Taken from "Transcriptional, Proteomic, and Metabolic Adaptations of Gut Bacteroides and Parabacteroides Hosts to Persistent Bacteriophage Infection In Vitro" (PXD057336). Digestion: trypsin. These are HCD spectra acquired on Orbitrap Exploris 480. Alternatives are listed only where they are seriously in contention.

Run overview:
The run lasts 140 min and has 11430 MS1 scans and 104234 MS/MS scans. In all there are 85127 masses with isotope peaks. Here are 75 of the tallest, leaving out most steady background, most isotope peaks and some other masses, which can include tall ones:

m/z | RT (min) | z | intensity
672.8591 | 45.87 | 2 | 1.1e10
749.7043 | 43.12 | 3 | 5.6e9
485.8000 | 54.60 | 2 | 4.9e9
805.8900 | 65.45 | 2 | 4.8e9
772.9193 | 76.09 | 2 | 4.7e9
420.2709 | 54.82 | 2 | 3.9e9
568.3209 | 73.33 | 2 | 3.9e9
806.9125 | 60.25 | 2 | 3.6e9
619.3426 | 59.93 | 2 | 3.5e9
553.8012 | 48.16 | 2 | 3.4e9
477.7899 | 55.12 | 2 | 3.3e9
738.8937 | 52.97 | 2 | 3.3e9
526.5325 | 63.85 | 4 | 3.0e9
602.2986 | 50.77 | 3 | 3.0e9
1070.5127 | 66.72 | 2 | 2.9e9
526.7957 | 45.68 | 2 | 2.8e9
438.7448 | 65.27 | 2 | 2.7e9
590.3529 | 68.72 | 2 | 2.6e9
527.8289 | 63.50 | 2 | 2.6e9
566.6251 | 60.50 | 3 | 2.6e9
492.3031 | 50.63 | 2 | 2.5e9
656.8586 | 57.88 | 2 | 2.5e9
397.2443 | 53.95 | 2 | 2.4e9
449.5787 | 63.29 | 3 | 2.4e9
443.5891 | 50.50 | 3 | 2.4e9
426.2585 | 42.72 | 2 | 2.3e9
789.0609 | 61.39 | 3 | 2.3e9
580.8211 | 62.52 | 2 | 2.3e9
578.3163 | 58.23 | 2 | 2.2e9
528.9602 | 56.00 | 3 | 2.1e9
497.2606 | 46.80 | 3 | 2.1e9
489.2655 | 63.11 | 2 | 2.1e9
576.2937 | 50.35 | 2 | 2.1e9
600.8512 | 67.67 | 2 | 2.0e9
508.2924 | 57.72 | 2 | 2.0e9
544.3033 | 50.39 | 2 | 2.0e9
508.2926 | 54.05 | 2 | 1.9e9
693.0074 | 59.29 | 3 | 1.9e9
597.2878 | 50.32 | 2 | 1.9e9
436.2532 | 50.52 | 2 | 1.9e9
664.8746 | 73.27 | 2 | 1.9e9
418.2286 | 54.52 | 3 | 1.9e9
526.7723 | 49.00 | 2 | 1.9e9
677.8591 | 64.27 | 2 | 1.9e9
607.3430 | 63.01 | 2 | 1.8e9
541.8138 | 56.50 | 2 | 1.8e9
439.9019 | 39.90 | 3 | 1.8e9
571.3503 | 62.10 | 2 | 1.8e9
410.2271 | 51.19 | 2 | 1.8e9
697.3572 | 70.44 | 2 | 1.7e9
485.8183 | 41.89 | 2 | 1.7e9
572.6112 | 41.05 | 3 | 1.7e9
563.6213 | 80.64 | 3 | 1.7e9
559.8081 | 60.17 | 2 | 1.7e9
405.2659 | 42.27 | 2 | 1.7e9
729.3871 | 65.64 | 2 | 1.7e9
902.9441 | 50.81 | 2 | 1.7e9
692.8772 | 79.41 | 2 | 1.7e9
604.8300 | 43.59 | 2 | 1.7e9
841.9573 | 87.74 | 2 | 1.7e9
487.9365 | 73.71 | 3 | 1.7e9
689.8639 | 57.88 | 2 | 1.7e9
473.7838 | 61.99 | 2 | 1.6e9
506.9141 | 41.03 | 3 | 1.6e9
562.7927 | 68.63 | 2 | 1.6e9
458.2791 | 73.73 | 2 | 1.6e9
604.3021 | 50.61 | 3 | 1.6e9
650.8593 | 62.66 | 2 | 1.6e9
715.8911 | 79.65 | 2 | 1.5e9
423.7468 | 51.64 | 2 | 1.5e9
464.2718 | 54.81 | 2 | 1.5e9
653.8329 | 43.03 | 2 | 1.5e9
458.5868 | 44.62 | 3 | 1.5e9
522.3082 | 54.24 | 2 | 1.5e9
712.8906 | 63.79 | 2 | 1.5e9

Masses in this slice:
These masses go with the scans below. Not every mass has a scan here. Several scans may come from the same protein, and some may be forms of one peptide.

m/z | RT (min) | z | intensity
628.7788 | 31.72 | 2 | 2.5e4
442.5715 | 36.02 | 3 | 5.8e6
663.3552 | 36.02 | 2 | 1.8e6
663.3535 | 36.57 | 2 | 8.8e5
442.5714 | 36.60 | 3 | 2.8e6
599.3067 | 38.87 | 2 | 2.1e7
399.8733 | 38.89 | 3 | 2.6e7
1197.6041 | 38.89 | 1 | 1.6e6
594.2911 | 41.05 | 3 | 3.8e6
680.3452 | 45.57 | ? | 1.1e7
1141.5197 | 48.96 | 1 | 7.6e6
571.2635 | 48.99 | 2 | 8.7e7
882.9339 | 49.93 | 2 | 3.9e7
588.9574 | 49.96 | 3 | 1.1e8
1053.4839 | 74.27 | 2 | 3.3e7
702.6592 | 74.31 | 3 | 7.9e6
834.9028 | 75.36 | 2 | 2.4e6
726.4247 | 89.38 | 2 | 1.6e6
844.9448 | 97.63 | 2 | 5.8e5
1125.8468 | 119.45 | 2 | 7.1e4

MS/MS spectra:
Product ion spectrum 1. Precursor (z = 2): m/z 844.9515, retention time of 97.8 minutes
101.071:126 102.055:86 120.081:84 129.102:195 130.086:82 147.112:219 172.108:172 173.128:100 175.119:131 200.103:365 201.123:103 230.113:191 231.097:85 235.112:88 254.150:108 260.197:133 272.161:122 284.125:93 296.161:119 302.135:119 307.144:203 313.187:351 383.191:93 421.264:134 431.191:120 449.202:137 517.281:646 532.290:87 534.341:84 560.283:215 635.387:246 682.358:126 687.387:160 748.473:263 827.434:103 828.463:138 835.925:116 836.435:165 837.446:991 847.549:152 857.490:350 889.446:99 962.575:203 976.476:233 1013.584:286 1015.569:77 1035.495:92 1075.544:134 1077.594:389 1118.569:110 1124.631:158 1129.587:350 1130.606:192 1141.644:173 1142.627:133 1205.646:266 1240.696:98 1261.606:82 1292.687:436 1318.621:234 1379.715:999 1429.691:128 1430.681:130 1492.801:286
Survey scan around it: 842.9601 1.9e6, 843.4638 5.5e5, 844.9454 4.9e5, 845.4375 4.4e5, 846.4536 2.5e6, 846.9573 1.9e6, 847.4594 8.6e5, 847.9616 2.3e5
Best candidate: VDSFVQGVGLGLPIC(cam)K, highly likely
Protein: histidine kinase (DWX27_13070, A0AAQ0RRN3, Bacteroides intestinalis)
Peak assignments: 147.112 [y1], 307.144 [y2], 517.281 [y4], 687.387 [y6], 857.490 [y8], 1013.584 [y10], 1141.644 [y11], 1240.696 [y12], 302.135 [b3], 449.202 [b4], 889.446 [b9], 129.102 [y1-H2O], 130.086 [y1-NH3], 1124.631 [y11-NH3], 284.125 [b3-H2O], 431.191 [b4-H2O], 836.435 [parent-NH3(2+)], 101.071 [imm Q], 120.081 [imm F]
Probably mixed in: IGTVGDAVSYIEEHAK [z=2] - 272.161 [b3], 976.476 [y8], 1075.544 [y9], 1261.606 [y11], 1318.621 [y12]

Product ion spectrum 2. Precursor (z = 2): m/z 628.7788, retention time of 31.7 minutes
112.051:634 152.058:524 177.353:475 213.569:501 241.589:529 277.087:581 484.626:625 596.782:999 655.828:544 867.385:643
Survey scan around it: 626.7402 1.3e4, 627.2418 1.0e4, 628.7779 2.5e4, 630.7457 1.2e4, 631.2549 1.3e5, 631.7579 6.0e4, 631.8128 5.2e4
Best candidate: M(ox)EIDDTM(ox)GKGK, about even
Protein: Lysine--tRNA ligase (lysS, A0A414LGS5, Bacteroides intestinalis), if the peptide is right
Peak assignments: 867.385 [y8], 277.087 [b2], 596.782 [parent-CH4SO(2+)]

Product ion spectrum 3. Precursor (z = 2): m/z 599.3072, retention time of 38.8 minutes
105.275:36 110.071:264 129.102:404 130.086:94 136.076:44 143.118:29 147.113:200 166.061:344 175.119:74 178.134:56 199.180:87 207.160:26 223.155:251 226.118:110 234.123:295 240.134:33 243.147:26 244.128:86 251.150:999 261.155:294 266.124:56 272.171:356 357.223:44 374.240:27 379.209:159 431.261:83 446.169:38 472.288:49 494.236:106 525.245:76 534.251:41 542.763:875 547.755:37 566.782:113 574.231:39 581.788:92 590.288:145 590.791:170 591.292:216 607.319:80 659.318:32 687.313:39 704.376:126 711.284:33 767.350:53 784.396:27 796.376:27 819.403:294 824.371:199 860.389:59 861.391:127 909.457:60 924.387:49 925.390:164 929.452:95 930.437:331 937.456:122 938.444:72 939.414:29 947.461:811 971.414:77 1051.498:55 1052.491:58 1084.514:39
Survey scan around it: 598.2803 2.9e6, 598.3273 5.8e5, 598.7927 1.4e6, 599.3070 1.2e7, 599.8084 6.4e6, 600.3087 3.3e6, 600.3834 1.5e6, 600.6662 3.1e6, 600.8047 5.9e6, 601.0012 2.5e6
Best candidate: LHQDIC(cam)GINK, almost certain
Protein: Lysine--tRNA ligase (lysS, A0A414LGS5, Bacteroides intestinalis)
Peak assignments: 147.113 [y1], 261.155 [y2], 374.240 [y3], 431.261 [y4], 591.292 [y5], 704.376 [y6], 819.403 [y7], 947.461 [y8], 1084.514 [y9], 542.763 [y9(2+)], 251.150 [b2], 379.209 [b3], 494.236 [b4], 607.319 [b5], 767.350 [b6], 824.371 [b7], 937.456 [b8], 1051.498 [b9], 129.102 [y1-H2O], 130.086 [y1-NH3], 243.147 [y2-H2O], 244.128 [y2-NH3], 929.452 [y8-H2O], 930.437 [y8-NH3], 534.251 [y9-NH3(2+)], 590.288 [b5-NH3], 223.155 [a2], 796.376 [a7], 909.457 [a8], 590.791 [parent-NH3(2+)], 266.124 [int(HQ)], 446.169 [int(DIC(cam)G)], 110.071 [imm H]

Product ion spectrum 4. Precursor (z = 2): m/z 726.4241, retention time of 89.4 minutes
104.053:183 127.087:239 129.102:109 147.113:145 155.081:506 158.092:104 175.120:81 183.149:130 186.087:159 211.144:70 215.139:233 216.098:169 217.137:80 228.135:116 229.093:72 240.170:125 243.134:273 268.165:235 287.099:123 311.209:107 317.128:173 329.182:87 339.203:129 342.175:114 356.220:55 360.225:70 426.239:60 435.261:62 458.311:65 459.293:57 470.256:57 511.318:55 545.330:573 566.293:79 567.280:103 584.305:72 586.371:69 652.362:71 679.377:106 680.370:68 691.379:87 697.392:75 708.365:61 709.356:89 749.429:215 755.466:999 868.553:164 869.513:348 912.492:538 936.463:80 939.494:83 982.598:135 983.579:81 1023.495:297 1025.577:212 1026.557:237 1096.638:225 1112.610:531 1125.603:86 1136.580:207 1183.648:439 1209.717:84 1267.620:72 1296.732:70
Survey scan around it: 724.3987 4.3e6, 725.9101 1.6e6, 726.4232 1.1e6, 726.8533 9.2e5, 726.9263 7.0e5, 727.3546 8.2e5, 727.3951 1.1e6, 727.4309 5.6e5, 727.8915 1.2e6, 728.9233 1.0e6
Best candidate: ELLNNLPIPTTVK, almost certain
Protein: histidine kinase (DWX27_13070, A0AAQ0RRN3, Bacteroides intestinalis)
Peak assignments: 147.113 [y1], 545.330 [y5], 755.466 [y7], 868.553 [y8], 982.598 [y9], 1096.638 [y10], 1209.717 [y11], 243.134 [b2], 356.220 [b3], 470.256 [b4], 584.305 [b5], 697.392 [b6], 129.102 [y1-H2O], 566.293 [b5-H2O], 567.280 [b5-NH3], 679.377 [b6-H2O], 680.370 [b6-NH3], 215.139 [a2], 342.175 [int(LNN)]
Probably mixed in: GPIASIYYQGLLR [z=2] - 155.081 [b2], 175.120 [y1], 268.165 [b3], 339.203 [b4], 458.311 [y4], 586.371 [y5], 749.429 [y6], 912.492 [y7], 1025.577 [y8], 1112.610 [y9], 1183.648 [y10], 1296.732 [y11]

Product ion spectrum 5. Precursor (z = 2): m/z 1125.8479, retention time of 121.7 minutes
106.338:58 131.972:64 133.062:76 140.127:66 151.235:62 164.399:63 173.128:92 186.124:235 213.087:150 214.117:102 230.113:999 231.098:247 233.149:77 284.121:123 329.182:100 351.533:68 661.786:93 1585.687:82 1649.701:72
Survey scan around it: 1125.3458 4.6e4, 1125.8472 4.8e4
Best candidate: unknown

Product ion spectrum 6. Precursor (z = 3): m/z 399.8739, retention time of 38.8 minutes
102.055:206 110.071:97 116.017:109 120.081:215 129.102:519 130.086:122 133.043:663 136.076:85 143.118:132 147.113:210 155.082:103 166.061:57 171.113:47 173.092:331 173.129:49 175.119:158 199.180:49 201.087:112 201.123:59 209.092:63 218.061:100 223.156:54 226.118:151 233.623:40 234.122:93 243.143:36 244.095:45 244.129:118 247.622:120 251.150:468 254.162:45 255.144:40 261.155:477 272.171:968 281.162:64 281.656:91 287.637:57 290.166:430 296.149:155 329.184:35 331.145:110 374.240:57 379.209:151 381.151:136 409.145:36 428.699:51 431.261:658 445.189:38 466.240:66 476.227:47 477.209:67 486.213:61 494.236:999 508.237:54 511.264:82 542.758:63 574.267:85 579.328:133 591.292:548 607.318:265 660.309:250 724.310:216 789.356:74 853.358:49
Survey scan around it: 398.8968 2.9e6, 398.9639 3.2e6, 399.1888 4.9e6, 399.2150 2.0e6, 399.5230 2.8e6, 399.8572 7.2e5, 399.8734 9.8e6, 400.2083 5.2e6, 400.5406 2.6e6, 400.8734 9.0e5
Same neutral mass as scan 3, in a different charge state and at about the same time. Shared peaks include scan 3's b4, b5, y1, y2, y3, y4, y5 and y9(2+).
Best candidate: LHQDIC(cam)GINK, almost certain
Protein: Lysine--tRNA ligase (lysS, A0A414LGS5, Bacteroides intestinalis)
Peak assignments: 147.113 [y1], 261.155 [y2], 374.240 [y3], 431.261 [y4], 591.292 [y5], 296.149 [y5(2+)], 542.758 [y9(2+)], 251.150 [b2], 379.209 [b3], 494.236 [b4], 247.622 [b4(2+)], 607.318 [b5], 129.102 [y1-H2O], 130.086 [y1-NH3], 243.143 [y2-H2O], 244.129 [y2-NH3], 574.267 [y5-NH3], 287.637 [y5-NH3(2+)], 476.227 [b4-H2O], 477.209 [b4-NH3], 223.156 [a2], 466.240 [a4], 579.328 [a5], 143.118 [int(GI-CO)], 171.113 [int(GI)], 218.061 [int(C(cam)G)], 331.145 [int(IC(cam)G)], 381.151 [int(HQD)], 445.189 [int(C(cam)GIN)], 110.071 [imm H], 133.043 [imm C(cam)]

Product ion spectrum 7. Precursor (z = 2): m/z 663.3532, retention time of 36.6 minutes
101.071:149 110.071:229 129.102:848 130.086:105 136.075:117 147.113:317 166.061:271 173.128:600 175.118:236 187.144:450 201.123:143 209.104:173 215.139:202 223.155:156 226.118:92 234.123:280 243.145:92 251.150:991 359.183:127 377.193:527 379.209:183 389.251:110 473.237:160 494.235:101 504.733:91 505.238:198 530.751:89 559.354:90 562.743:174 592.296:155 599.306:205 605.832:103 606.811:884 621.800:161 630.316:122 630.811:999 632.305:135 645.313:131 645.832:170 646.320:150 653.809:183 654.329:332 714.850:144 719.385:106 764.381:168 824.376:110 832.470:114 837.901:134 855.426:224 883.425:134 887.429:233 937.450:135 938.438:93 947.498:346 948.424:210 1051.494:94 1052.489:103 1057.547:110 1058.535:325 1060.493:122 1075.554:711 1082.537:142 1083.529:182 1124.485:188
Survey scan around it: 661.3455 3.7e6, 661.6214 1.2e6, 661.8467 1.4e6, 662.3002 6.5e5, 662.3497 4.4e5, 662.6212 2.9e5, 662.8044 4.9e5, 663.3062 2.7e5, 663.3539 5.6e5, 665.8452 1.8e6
Against scan 6, this peptide measures about 128.09 Da heavier. Shared peaks include that scan's b2, b3, b4 and y1. Shifted by that mass, divided by the ion's charge: scan 6's y2 to 389.251 (y3 here), y4 to 559.354 (y5 here), y5 to 719.385 (y6 here), y9(2+) to 606.811 (y10(2+) here).
Best candidate: LHQDIC(cam)GINKK, almost certain
Protein: Lysine--tRNA ligase (lysS, A0A414LGS5, Bacteroides intestinalis)
Peak assignments: 147.113 [y1], 389.251 [y3], 559.354 [y5], 719.385 [y6], 832.470 [y7], 947.498 [y8], 1075.554 [y9], 606.811 [y10(2+)], 251.150 [b2], 379.209 [b3], 494.235 [b4], 824.376 [b7], 937.450 [b8], 1051.494 [b9], 129.102 [y1-H2O], 130.086 [y1-NH3], 1057.547 [y9-H2O], 1058.535 [y9-NH3], 223.155 [a2], 101.071 [imm Q], 110.071 [imm H], 1052.489 [b9 M+1]

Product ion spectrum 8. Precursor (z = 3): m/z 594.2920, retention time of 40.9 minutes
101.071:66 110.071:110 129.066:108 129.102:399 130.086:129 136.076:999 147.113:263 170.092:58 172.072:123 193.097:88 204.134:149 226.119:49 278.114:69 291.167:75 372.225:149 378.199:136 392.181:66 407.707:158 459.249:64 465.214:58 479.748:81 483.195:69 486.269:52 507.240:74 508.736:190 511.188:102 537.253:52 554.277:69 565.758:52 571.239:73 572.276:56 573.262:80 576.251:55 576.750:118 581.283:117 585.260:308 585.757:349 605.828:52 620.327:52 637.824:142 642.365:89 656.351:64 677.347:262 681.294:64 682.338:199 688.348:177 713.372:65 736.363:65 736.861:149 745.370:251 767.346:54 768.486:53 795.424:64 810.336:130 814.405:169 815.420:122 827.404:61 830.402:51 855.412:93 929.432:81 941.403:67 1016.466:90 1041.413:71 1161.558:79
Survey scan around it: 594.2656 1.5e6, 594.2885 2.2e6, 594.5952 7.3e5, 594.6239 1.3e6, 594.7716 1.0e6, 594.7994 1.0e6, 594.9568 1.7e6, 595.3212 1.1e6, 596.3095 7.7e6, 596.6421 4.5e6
Best candidate: AGYNTIEDM(ox)KGVNPQK, almost certain
Protein: Lysine--tRNA ligase (lysS, A0A414LGS5, Bacteroides intestinalis)
Peak assignments: 147.113 [y1], 372.225 [y3], 486.269 [y4], 459.249 [y8(2+)], 1161.558 [y10], 581.283 [y10(2+)], 637.824 [y11(2+)], 688.348 [y12(2+)], 745.370 [y13(2+)], 855.412 [y15(2+)], 129.066 [b2], 129.102 [y1-H2O], 130.086 [y1-NH3], 572.276 [y10-H2O(2+)], 605.828 [y11-CH4SO(2+)], 656.351 [y12-CH4SO(2+)], 713.372 [y13-CH4SO(2+)], 736.363 [y13-H2O(2+)], 736.861 [y13-NH3(2+)], 101.071 [a2], 136.076 [imm Y]
Probably mixed in: LDYLGAHQNR [z=2] - 392.181 [b3], 554.277 [y4], 682.338 [y6], 795.424 [y7]

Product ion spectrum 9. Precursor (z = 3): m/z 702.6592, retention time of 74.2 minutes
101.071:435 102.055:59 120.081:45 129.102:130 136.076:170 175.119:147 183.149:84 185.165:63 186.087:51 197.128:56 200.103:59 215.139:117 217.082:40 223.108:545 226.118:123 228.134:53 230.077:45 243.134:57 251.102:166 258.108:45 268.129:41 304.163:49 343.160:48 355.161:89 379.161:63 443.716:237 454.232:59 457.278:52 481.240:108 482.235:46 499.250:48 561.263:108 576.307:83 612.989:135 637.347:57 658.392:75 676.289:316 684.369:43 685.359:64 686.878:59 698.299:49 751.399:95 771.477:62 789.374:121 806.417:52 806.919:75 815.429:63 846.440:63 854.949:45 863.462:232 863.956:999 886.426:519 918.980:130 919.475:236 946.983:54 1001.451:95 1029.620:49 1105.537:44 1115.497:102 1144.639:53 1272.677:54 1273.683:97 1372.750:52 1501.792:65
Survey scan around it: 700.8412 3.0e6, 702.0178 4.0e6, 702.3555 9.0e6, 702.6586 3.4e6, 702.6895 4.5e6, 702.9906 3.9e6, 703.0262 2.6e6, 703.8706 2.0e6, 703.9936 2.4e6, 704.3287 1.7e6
Best candidate: ELANAYSELNDPLDQEER, about even / ELANAYSELNDPIDQEER, about even
The I/L forms fit the peaks equally well.
Protein: Lysine--tRNA ligase (lysS, A0A414LGS5, Bacteroides intestinalis)
Peak assignments (best match): 175.119 [y1], 304.163 [y2], 561.263 [y4], 676.289 [y5], 789.374 [y6], 886.426 [y7], 443.716 [y7(2+)], 1001.451 [y8], 1115.497 [y9], 243.134 [b2], 499.250 [b5], 481.240 [b5-H2O], 102.055 [a1], 215.139 [a2], 343.160 [int(LND)], 454.232 [int(PLDQ)], 101.071 [imm Q], 136.076 [imm Y]
Probably mixed in: SYQPQEVEDEKIEQLLR [z=3] - 251.102 [b2], 379.161 [b3], 658.392 [y5], 771.477 [y6], 1272.677 [y10]

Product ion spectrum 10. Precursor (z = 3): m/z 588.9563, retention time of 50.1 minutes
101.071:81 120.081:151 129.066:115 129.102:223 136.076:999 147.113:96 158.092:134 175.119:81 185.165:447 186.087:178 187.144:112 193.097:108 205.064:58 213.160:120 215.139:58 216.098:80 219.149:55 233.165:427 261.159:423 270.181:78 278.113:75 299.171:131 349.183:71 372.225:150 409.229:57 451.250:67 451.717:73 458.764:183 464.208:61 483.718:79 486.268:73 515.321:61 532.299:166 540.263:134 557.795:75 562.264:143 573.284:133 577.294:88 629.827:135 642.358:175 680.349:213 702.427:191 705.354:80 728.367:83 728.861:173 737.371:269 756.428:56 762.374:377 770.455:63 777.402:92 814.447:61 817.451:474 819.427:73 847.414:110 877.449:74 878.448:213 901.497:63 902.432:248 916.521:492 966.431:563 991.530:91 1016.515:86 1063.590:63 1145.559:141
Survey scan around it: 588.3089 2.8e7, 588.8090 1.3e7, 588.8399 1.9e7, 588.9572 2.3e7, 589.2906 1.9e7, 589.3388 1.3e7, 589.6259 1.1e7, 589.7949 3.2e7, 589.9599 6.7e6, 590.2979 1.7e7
Relative to scan 8, the neutral mass is about 16.01 Da lighter. The peaks in common include that scan's b2, y1, y3 and y4. Moved by the same mass, divided by the ion's charge: scan 8's y8(2+) to 451.250, y10 to 1145.559, y10(2+) to 573.284, y11(2+) to 629.827, y12(2+) to 680.349.
Best candidate: AGYNTIEDMKGVNPQK, almost certain
Protein: Lysine--tRNA ligase (lysS, A0A414LGS5, Bacteroides intestinalis)
Peak assignments: 147.113 [y1], 372.225 [y3], 486.268 [y4], 642.358 [y6], 770.455 [y7], 901.497 [y8], 451.250 [y8(2+)], 1016.515 [y9], 1145.559 [y10], 573.284 [y10(2+)], 629.827 [y11(2+)], 680.349 [y12(2+)], 737.371 [y13(2+)], 847.414 [y15(2+)], 129.066 [b2], 562.264 [b10(2+)], 129.102 [y1-H2O], 728.367 [y13-H2O(2+)], 728.861 [y13-NH3(2+)], 101.071 [a2], 136.076 [imm Y]
Probably mixed in: VIGM(ox)GGALDSSR [z=2] - 175.119 [y1], 213.160 [b2], 270.181 [b3], 349.183 [y3], 464.208 [y4], 577.294 [y5], 705.354 [y7], 762.374 [y8], 966.431 [y10]

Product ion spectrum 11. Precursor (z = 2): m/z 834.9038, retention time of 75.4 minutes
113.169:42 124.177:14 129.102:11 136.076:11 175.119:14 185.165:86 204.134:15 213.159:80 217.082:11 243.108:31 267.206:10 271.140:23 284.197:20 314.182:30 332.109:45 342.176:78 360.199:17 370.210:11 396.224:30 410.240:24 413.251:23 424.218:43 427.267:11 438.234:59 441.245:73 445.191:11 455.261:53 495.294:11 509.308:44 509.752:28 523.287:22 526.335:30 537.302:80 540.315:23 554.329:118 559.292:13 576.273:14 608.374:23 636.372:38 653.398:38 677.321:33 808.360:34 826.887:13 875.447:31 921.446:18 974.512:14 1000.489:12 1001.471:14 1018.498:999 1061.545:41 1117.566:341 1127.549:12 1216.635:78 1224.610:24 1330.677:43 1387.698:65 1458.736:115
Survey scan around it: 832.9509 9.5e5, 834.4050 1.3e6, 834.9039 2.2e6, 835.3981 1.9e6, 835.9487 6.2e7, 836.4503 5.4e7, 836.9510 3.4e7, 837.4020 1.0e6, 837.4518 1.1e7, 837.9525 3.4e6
Best candidate: SEDLYSVSQDDLIGK, highly likely
Protein: histidine kinase (DWX27_13070, A0AAQ0RRN3, Bacteroides intestinalis)
Peak assignments: 204.134 [y2], 875.447 [y8], 974.512 [y9], 1061.545 [y10], 1224.610 [y11], 217.082 [b2], 332.109 [b3], 445.191 [b4], 129.102 [y1-H2O], 136.076 [imm Y]

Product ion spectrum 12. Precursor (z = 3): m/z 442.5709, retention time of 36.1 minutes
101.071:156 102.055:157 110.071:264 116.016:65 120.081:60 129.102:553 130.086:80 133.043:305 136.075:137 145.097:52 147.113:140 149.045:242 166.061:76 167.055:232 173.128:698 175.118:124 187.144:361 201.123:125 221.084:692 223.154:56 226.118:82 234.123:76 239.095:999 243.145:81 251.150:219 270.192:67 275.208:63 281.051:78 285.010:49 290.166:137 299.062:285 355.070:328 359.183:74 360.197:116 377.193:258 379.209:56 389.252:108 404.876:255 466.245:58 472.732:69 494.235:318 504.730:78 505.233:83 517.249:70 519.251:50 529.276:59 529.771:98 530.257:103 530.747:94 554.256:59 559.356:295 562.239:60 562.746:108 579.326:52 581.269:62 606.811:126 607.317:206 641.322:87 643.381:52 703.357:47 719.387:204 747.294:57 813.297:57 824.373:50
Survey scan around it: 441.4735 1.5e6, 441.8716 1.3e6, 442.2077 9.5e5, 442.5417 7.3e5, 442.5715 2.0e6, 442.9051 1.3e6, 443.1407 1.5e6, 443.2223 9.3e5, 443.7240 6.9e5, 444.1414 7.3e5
Same neutral mass as scan 7, at another charge and at about the same time. The peaks in common include scan 7's b3, b4, b7, y1, y3, y5, y6 and y10(2+).
Best candidate: LHQDIC(cam)GINKK, almost certain
Protein: Lysine--tRNA ligase (lysS, A0A414LGS5, Bacteroides intestinalis)
Peak assignments: 147.113 [y1], 275.208 [y2], 389.252 [y3], 559.356 [y5], 719.387 [y6], 360.197 [y6(2+)], 606.811 [y10(2+)], 404.876 [y10(3+)], 251.150 [b2], 379.209 [b3], 494.235 [b4], 607.317 [b5], 824.373 [b7], 129.102 [y1-H2O], 130.086 [y1-NH3], 529.276 [y9-H2O(2+)], 529.771 [y9-NH3(2+)], 517.249 [b9-H2O(2+)], 223.154 [a2], 579.326 [a5], 101.071 [imm Q], 110.071 [imm H], 133.043 [imm C(cam)]

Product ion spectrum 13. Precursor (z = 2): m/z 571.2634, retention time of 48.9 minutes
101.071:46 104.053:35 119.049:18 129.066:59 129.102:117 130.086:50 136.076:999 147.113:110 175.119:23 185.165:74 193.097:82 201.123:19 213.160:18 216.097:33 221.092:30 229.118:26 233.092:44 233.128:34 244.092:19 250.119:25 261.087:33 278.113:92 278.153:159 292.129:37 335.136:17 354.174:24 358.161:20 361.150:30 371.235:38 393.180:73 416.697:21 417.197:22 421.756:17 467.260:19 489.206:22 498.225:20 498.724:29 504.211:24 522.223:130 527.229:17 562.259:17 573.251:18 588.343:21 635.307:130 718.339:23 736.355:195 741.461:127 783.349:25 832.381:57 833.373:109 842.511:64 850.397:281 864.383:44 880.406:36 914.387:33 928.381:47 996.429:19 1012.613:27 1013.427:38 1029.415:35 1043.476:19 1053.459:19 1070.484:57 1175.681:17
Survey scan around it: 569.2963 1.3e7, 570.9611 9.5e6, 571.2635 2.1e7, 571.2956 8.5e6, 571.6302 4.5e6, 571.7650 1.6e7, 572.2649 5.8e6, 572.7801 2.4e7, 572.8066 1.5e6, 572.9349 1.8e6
Relative to scan 10, this peptide measures about 623.33 Da lighter. Shared peaks include scan 10's b2 and y1. Moved by the same mass: scan 10's y9 to 393.180 (y3 here), y10 to 522.223 (y4 here).
Best candidate: AGYNTIEDMK, almost certain
Protein: Lysine--tRNA ligase (lysS, A0A414LGS5, Bacteroides intestinalis)
Peak assignments: 147.113 [y1], 278.153 [y2], 393.180 [y3], 522.223 [y4], 635.307 [y5], 736.355 [y6], 850.397 [y7], 1070.484 [y9], 129.066 [b2], 292.129 [b3], 129.102 [y1-H2O], 130.086 [y1-NH3], 504.211 [y4-H2O], 718.339 [y6-H2O], 832.381 [y7-H2O], 833.373 [y7-NH3], 416.697 [y7-H2O(2+)], 996.429 [y8-NH3], 498.225 [y8-H2O(2+)], 498.724 [y8-NH3(2+)], 1053.459 [y9-NH3], 527.229 [y9-NH3(2+)], 489.206 [b5-H2O], 101.071 [a2], 562.259 [parent-H2O(2+)], 193.097 [int(GY-CO)], 216.097 [int(NT)], 221.092 [int(GY)], 335.136 [int(GYN)], 358.161 [int(IED)], 104.053 [imm M], 136.076 [imm Y], 417.197 [y7-H2O(2+) M+1]
Probably mixed in: YNEEYGITPQQIKK [z=3] - 278.113 [b2], 741.461 [y6], 842.511 [y7], 1012.613 [y9], 1175.681 [y10]

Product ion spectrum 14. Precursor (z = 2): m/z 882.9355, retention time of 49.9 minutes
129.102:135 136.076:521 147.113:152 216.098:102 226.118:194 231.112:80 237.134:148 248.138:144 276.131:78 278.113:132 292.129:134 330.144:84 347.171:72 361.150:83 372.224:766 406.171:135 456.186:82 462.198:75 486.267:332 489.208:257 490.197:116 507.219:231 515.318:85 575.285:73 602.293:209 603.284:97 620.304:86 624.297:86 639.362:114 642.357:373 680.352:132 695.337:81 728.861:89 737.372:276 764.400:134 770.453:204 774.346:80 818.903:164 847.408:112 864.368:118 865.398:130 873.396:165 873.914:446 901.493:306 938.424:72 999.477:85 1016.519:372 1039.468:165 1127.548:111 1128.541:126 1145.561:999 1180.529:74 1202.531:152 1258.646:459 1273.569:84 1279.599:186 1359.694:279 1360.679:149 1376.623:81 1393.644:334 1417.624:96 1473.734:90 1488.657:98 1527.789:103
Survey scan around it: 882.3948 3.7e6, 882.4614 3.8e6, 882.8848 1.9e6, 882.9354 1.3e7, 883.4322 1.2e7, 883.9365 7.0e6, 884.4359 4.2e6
Same neutral mass as scan 10, in a different charge state and at about the same time. The peaks in common include scan 10's y6, y7, y8, y9, y10, y12(2+), y13(2+) and y15(2+).
Best candidate: AGYNTIEDMKGVNPQK, almost certain
Protein: Lysine--tRNA ligase (lysS, A0A414LGS5, Bacteroides intestinalis)
Peak assignments: 147.113 [y1], 372.224 [y3], 486.267 [y4], 642.357 [y6], 770.453 [y7], 901.493 [y8], 1016.519 [y9], 1145.561 [y10], 1258.646 [y11], 1359.694 [y12], 680.352 [y12(2+)], 1473.734 [y13], 737.372 [y13(2+)], 818.903 [y14(2+)], 847.408 [y15(2+)], 292.129 [b3], 406.171 [b4], 507.219 [b5], 620.304 [b6], 864.368 [b8], 1180.529 [b11], 1279.599 [b12], 1393.644 [b13], 129.102 [y1-H2O], 1127.548 [y10-H2O], 1128.541 [y10-NH3], 728.861 [y13-NH3(2+)], 489.208 [b5-H2O], 490.197 [b5-NH3], 602.293 [b6-H2O], 1376.623 [b13-NH3], 216.098 [int(NT)], 226.118 [int(PQ)], 278.113 [int(YN)], 136.076 [imm Y]
Probably mixed in: QFAGSAYTNEAGYQEK [z=2] - 347.171 [b3], 624.297 [y5], 695.337 [y6], 938.424 [y8], 1039.468 [y9], 1202.531 [y10], 1273.569 [y11], 1417.624 [y13], 1488.657 [y14]

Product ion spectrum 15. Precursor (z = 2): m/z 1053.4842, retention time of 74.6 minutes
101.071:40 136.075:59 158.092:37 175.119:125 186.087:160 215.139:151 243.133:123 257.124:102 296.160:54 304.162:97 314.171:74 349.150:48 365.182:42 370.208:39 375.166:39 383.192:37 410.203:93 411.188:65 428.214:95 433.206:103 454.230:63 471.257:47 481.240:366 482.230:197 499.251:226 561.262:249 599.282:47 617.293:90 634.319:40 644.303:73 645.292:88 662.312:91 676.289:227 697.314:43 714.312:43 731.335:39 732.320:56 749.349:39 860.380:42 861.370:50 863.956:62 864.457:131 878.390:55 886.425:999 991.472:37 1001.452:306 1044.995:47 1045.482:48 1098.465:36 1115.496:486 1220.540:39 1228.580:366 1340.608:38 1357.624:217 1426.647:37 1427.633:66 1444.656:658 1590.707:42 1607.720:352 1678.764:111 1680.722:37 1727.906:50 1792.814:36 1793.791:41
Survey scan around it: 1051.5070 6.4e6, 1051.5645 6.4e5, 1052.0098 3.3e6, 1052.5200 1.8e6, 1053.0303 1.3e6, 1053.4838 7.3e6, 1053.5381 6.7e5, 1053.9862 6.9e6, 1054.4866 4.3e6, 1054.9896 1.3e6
Best candidate: ELANAYSELNDPLDQEER, about even / ELANAYSELNDPIDQEER, about even
The I/L forms fit the peaks equally well.
Protein: Lysine--tRNA ligase (lysS, A0A414LGS5, Bacteroides intestinalis)
Peak assignments (best match): 175.119 [y1], 304.162 [y2], 433.206 [y3], 561.262 [y4], 676.289 [y5], 886.425 [y7], 1001.452 [y8], 1115.496 [y9], 1228.580 [y10], 1357.624 [y11], 1444.656 [y12], 1607.720 [y13], 1678.764 [y14], 243.133 [b2], 314.171 [b3], 428.214 [b4], 499.251 [b5], 662.312 [b6], 749.349 [b7], 878.390 [b8], 991.472 [b9], 1220.540 [b11], 158.092 [y1-NH3], 1098.465 [y9-NH3], 1426.647 [y12-H2O], 1427.633 [y12-NH3], 714.312 [y12-NH3(2+)], 296.160 [b3-H2O], 410.203 [b4-H2O], 411.188 [b4-NH3], 481.240 [b5-H2O], 644.303 [b6-H2O], 645.292 [b6-NH3], 731.335 [b7-H2O], 732.320 [b7-NH3], 860.380 [b8-H2O], 215.139 [a2], 471.257 [a5], 634.319 [a6], 186.087 [int(AN)], 257.124 [int(ANA)], 349.150 [int(NAY)], 370.208 [int(LANA)], 454.230 [int(PLDQ)], 101.071 [imm Q], 136.075 [imm Y]

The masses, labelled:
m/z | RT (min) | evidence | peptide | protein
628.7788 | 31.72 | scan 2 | M(ox)EIDDTM(ox)GKGK (uncertain) | lysS, if the peptide is right
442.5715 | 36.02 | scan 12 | LHQDIC(cam)GINKK | lysS
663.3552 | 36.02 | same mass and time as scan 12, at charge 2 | LHQDIC(cam)GINKK | lysS
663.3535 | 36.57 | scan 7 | LHQDIC(cam)GINKK | lysS
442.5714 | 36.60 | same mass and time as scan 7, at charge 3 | LHQDIC(cam)GINKK | lysS
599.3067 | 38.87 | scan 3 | LHQDIC(cam)GINK | lysS
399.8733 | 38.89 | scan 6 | LHQDIC(cam)GINK | lysS
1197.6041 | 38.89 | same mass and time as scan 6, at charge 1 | LHQDIC(cam)GINK | lysS
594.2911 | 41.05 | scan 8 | AGYNTIEDM(ox)KGVNPQK | lysS
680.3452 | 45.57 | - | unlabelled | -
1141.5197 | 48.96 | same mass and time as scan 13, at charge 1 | AGYNTIEDMK | lysS
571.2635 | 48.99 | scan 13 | AGYNTIEDMK | lysS
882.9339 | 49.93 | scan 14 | AGYNTIEDMKGVNPQK | lysS
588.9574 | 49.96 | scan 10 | AGYNTIEDMKGVNPQK | lysS
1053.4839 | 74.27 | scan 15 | ELANAYSELNDPLDQEER (I or L uncertain) | lysS
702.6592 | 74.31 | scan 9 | ELANAYSELNDPLDQEER (I or L uncertain) | lysS
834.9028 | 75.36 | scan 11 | SEDLYSVSQDDLIGK | histidine kinase (A0AAQ0RRN3)
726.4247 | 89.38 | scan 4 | ELLNNLPIPTTVK | histidine kinase (A0AAQ0RRN3)
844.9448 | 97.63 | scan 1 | VDSFVQGVGLGLPIC(cam)K | histidine kinase (A0AAQ0RRN3)
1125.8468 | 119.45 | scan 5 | unlabelled | -

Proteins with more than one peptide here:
- Scans 1, 4 and 11: 3 peptides of histidine kinase (DWX27_13070, A0AAQ0RRN3, Bacteroides intestinalis). These scans cover residues 48-60, 75-89 and 474-489 of its 536 residues.
- Scans 3, 6, 7, 8, 9, 10, 12, 13, 14 and 15: 5 peptides of Lysine--tRNA ligase (lysS, A0A414LGS5, Bacteroides intestinalis). These scans cover residues 419-436 and 528-554 of its 576 residues. Scan 2 may belong here too.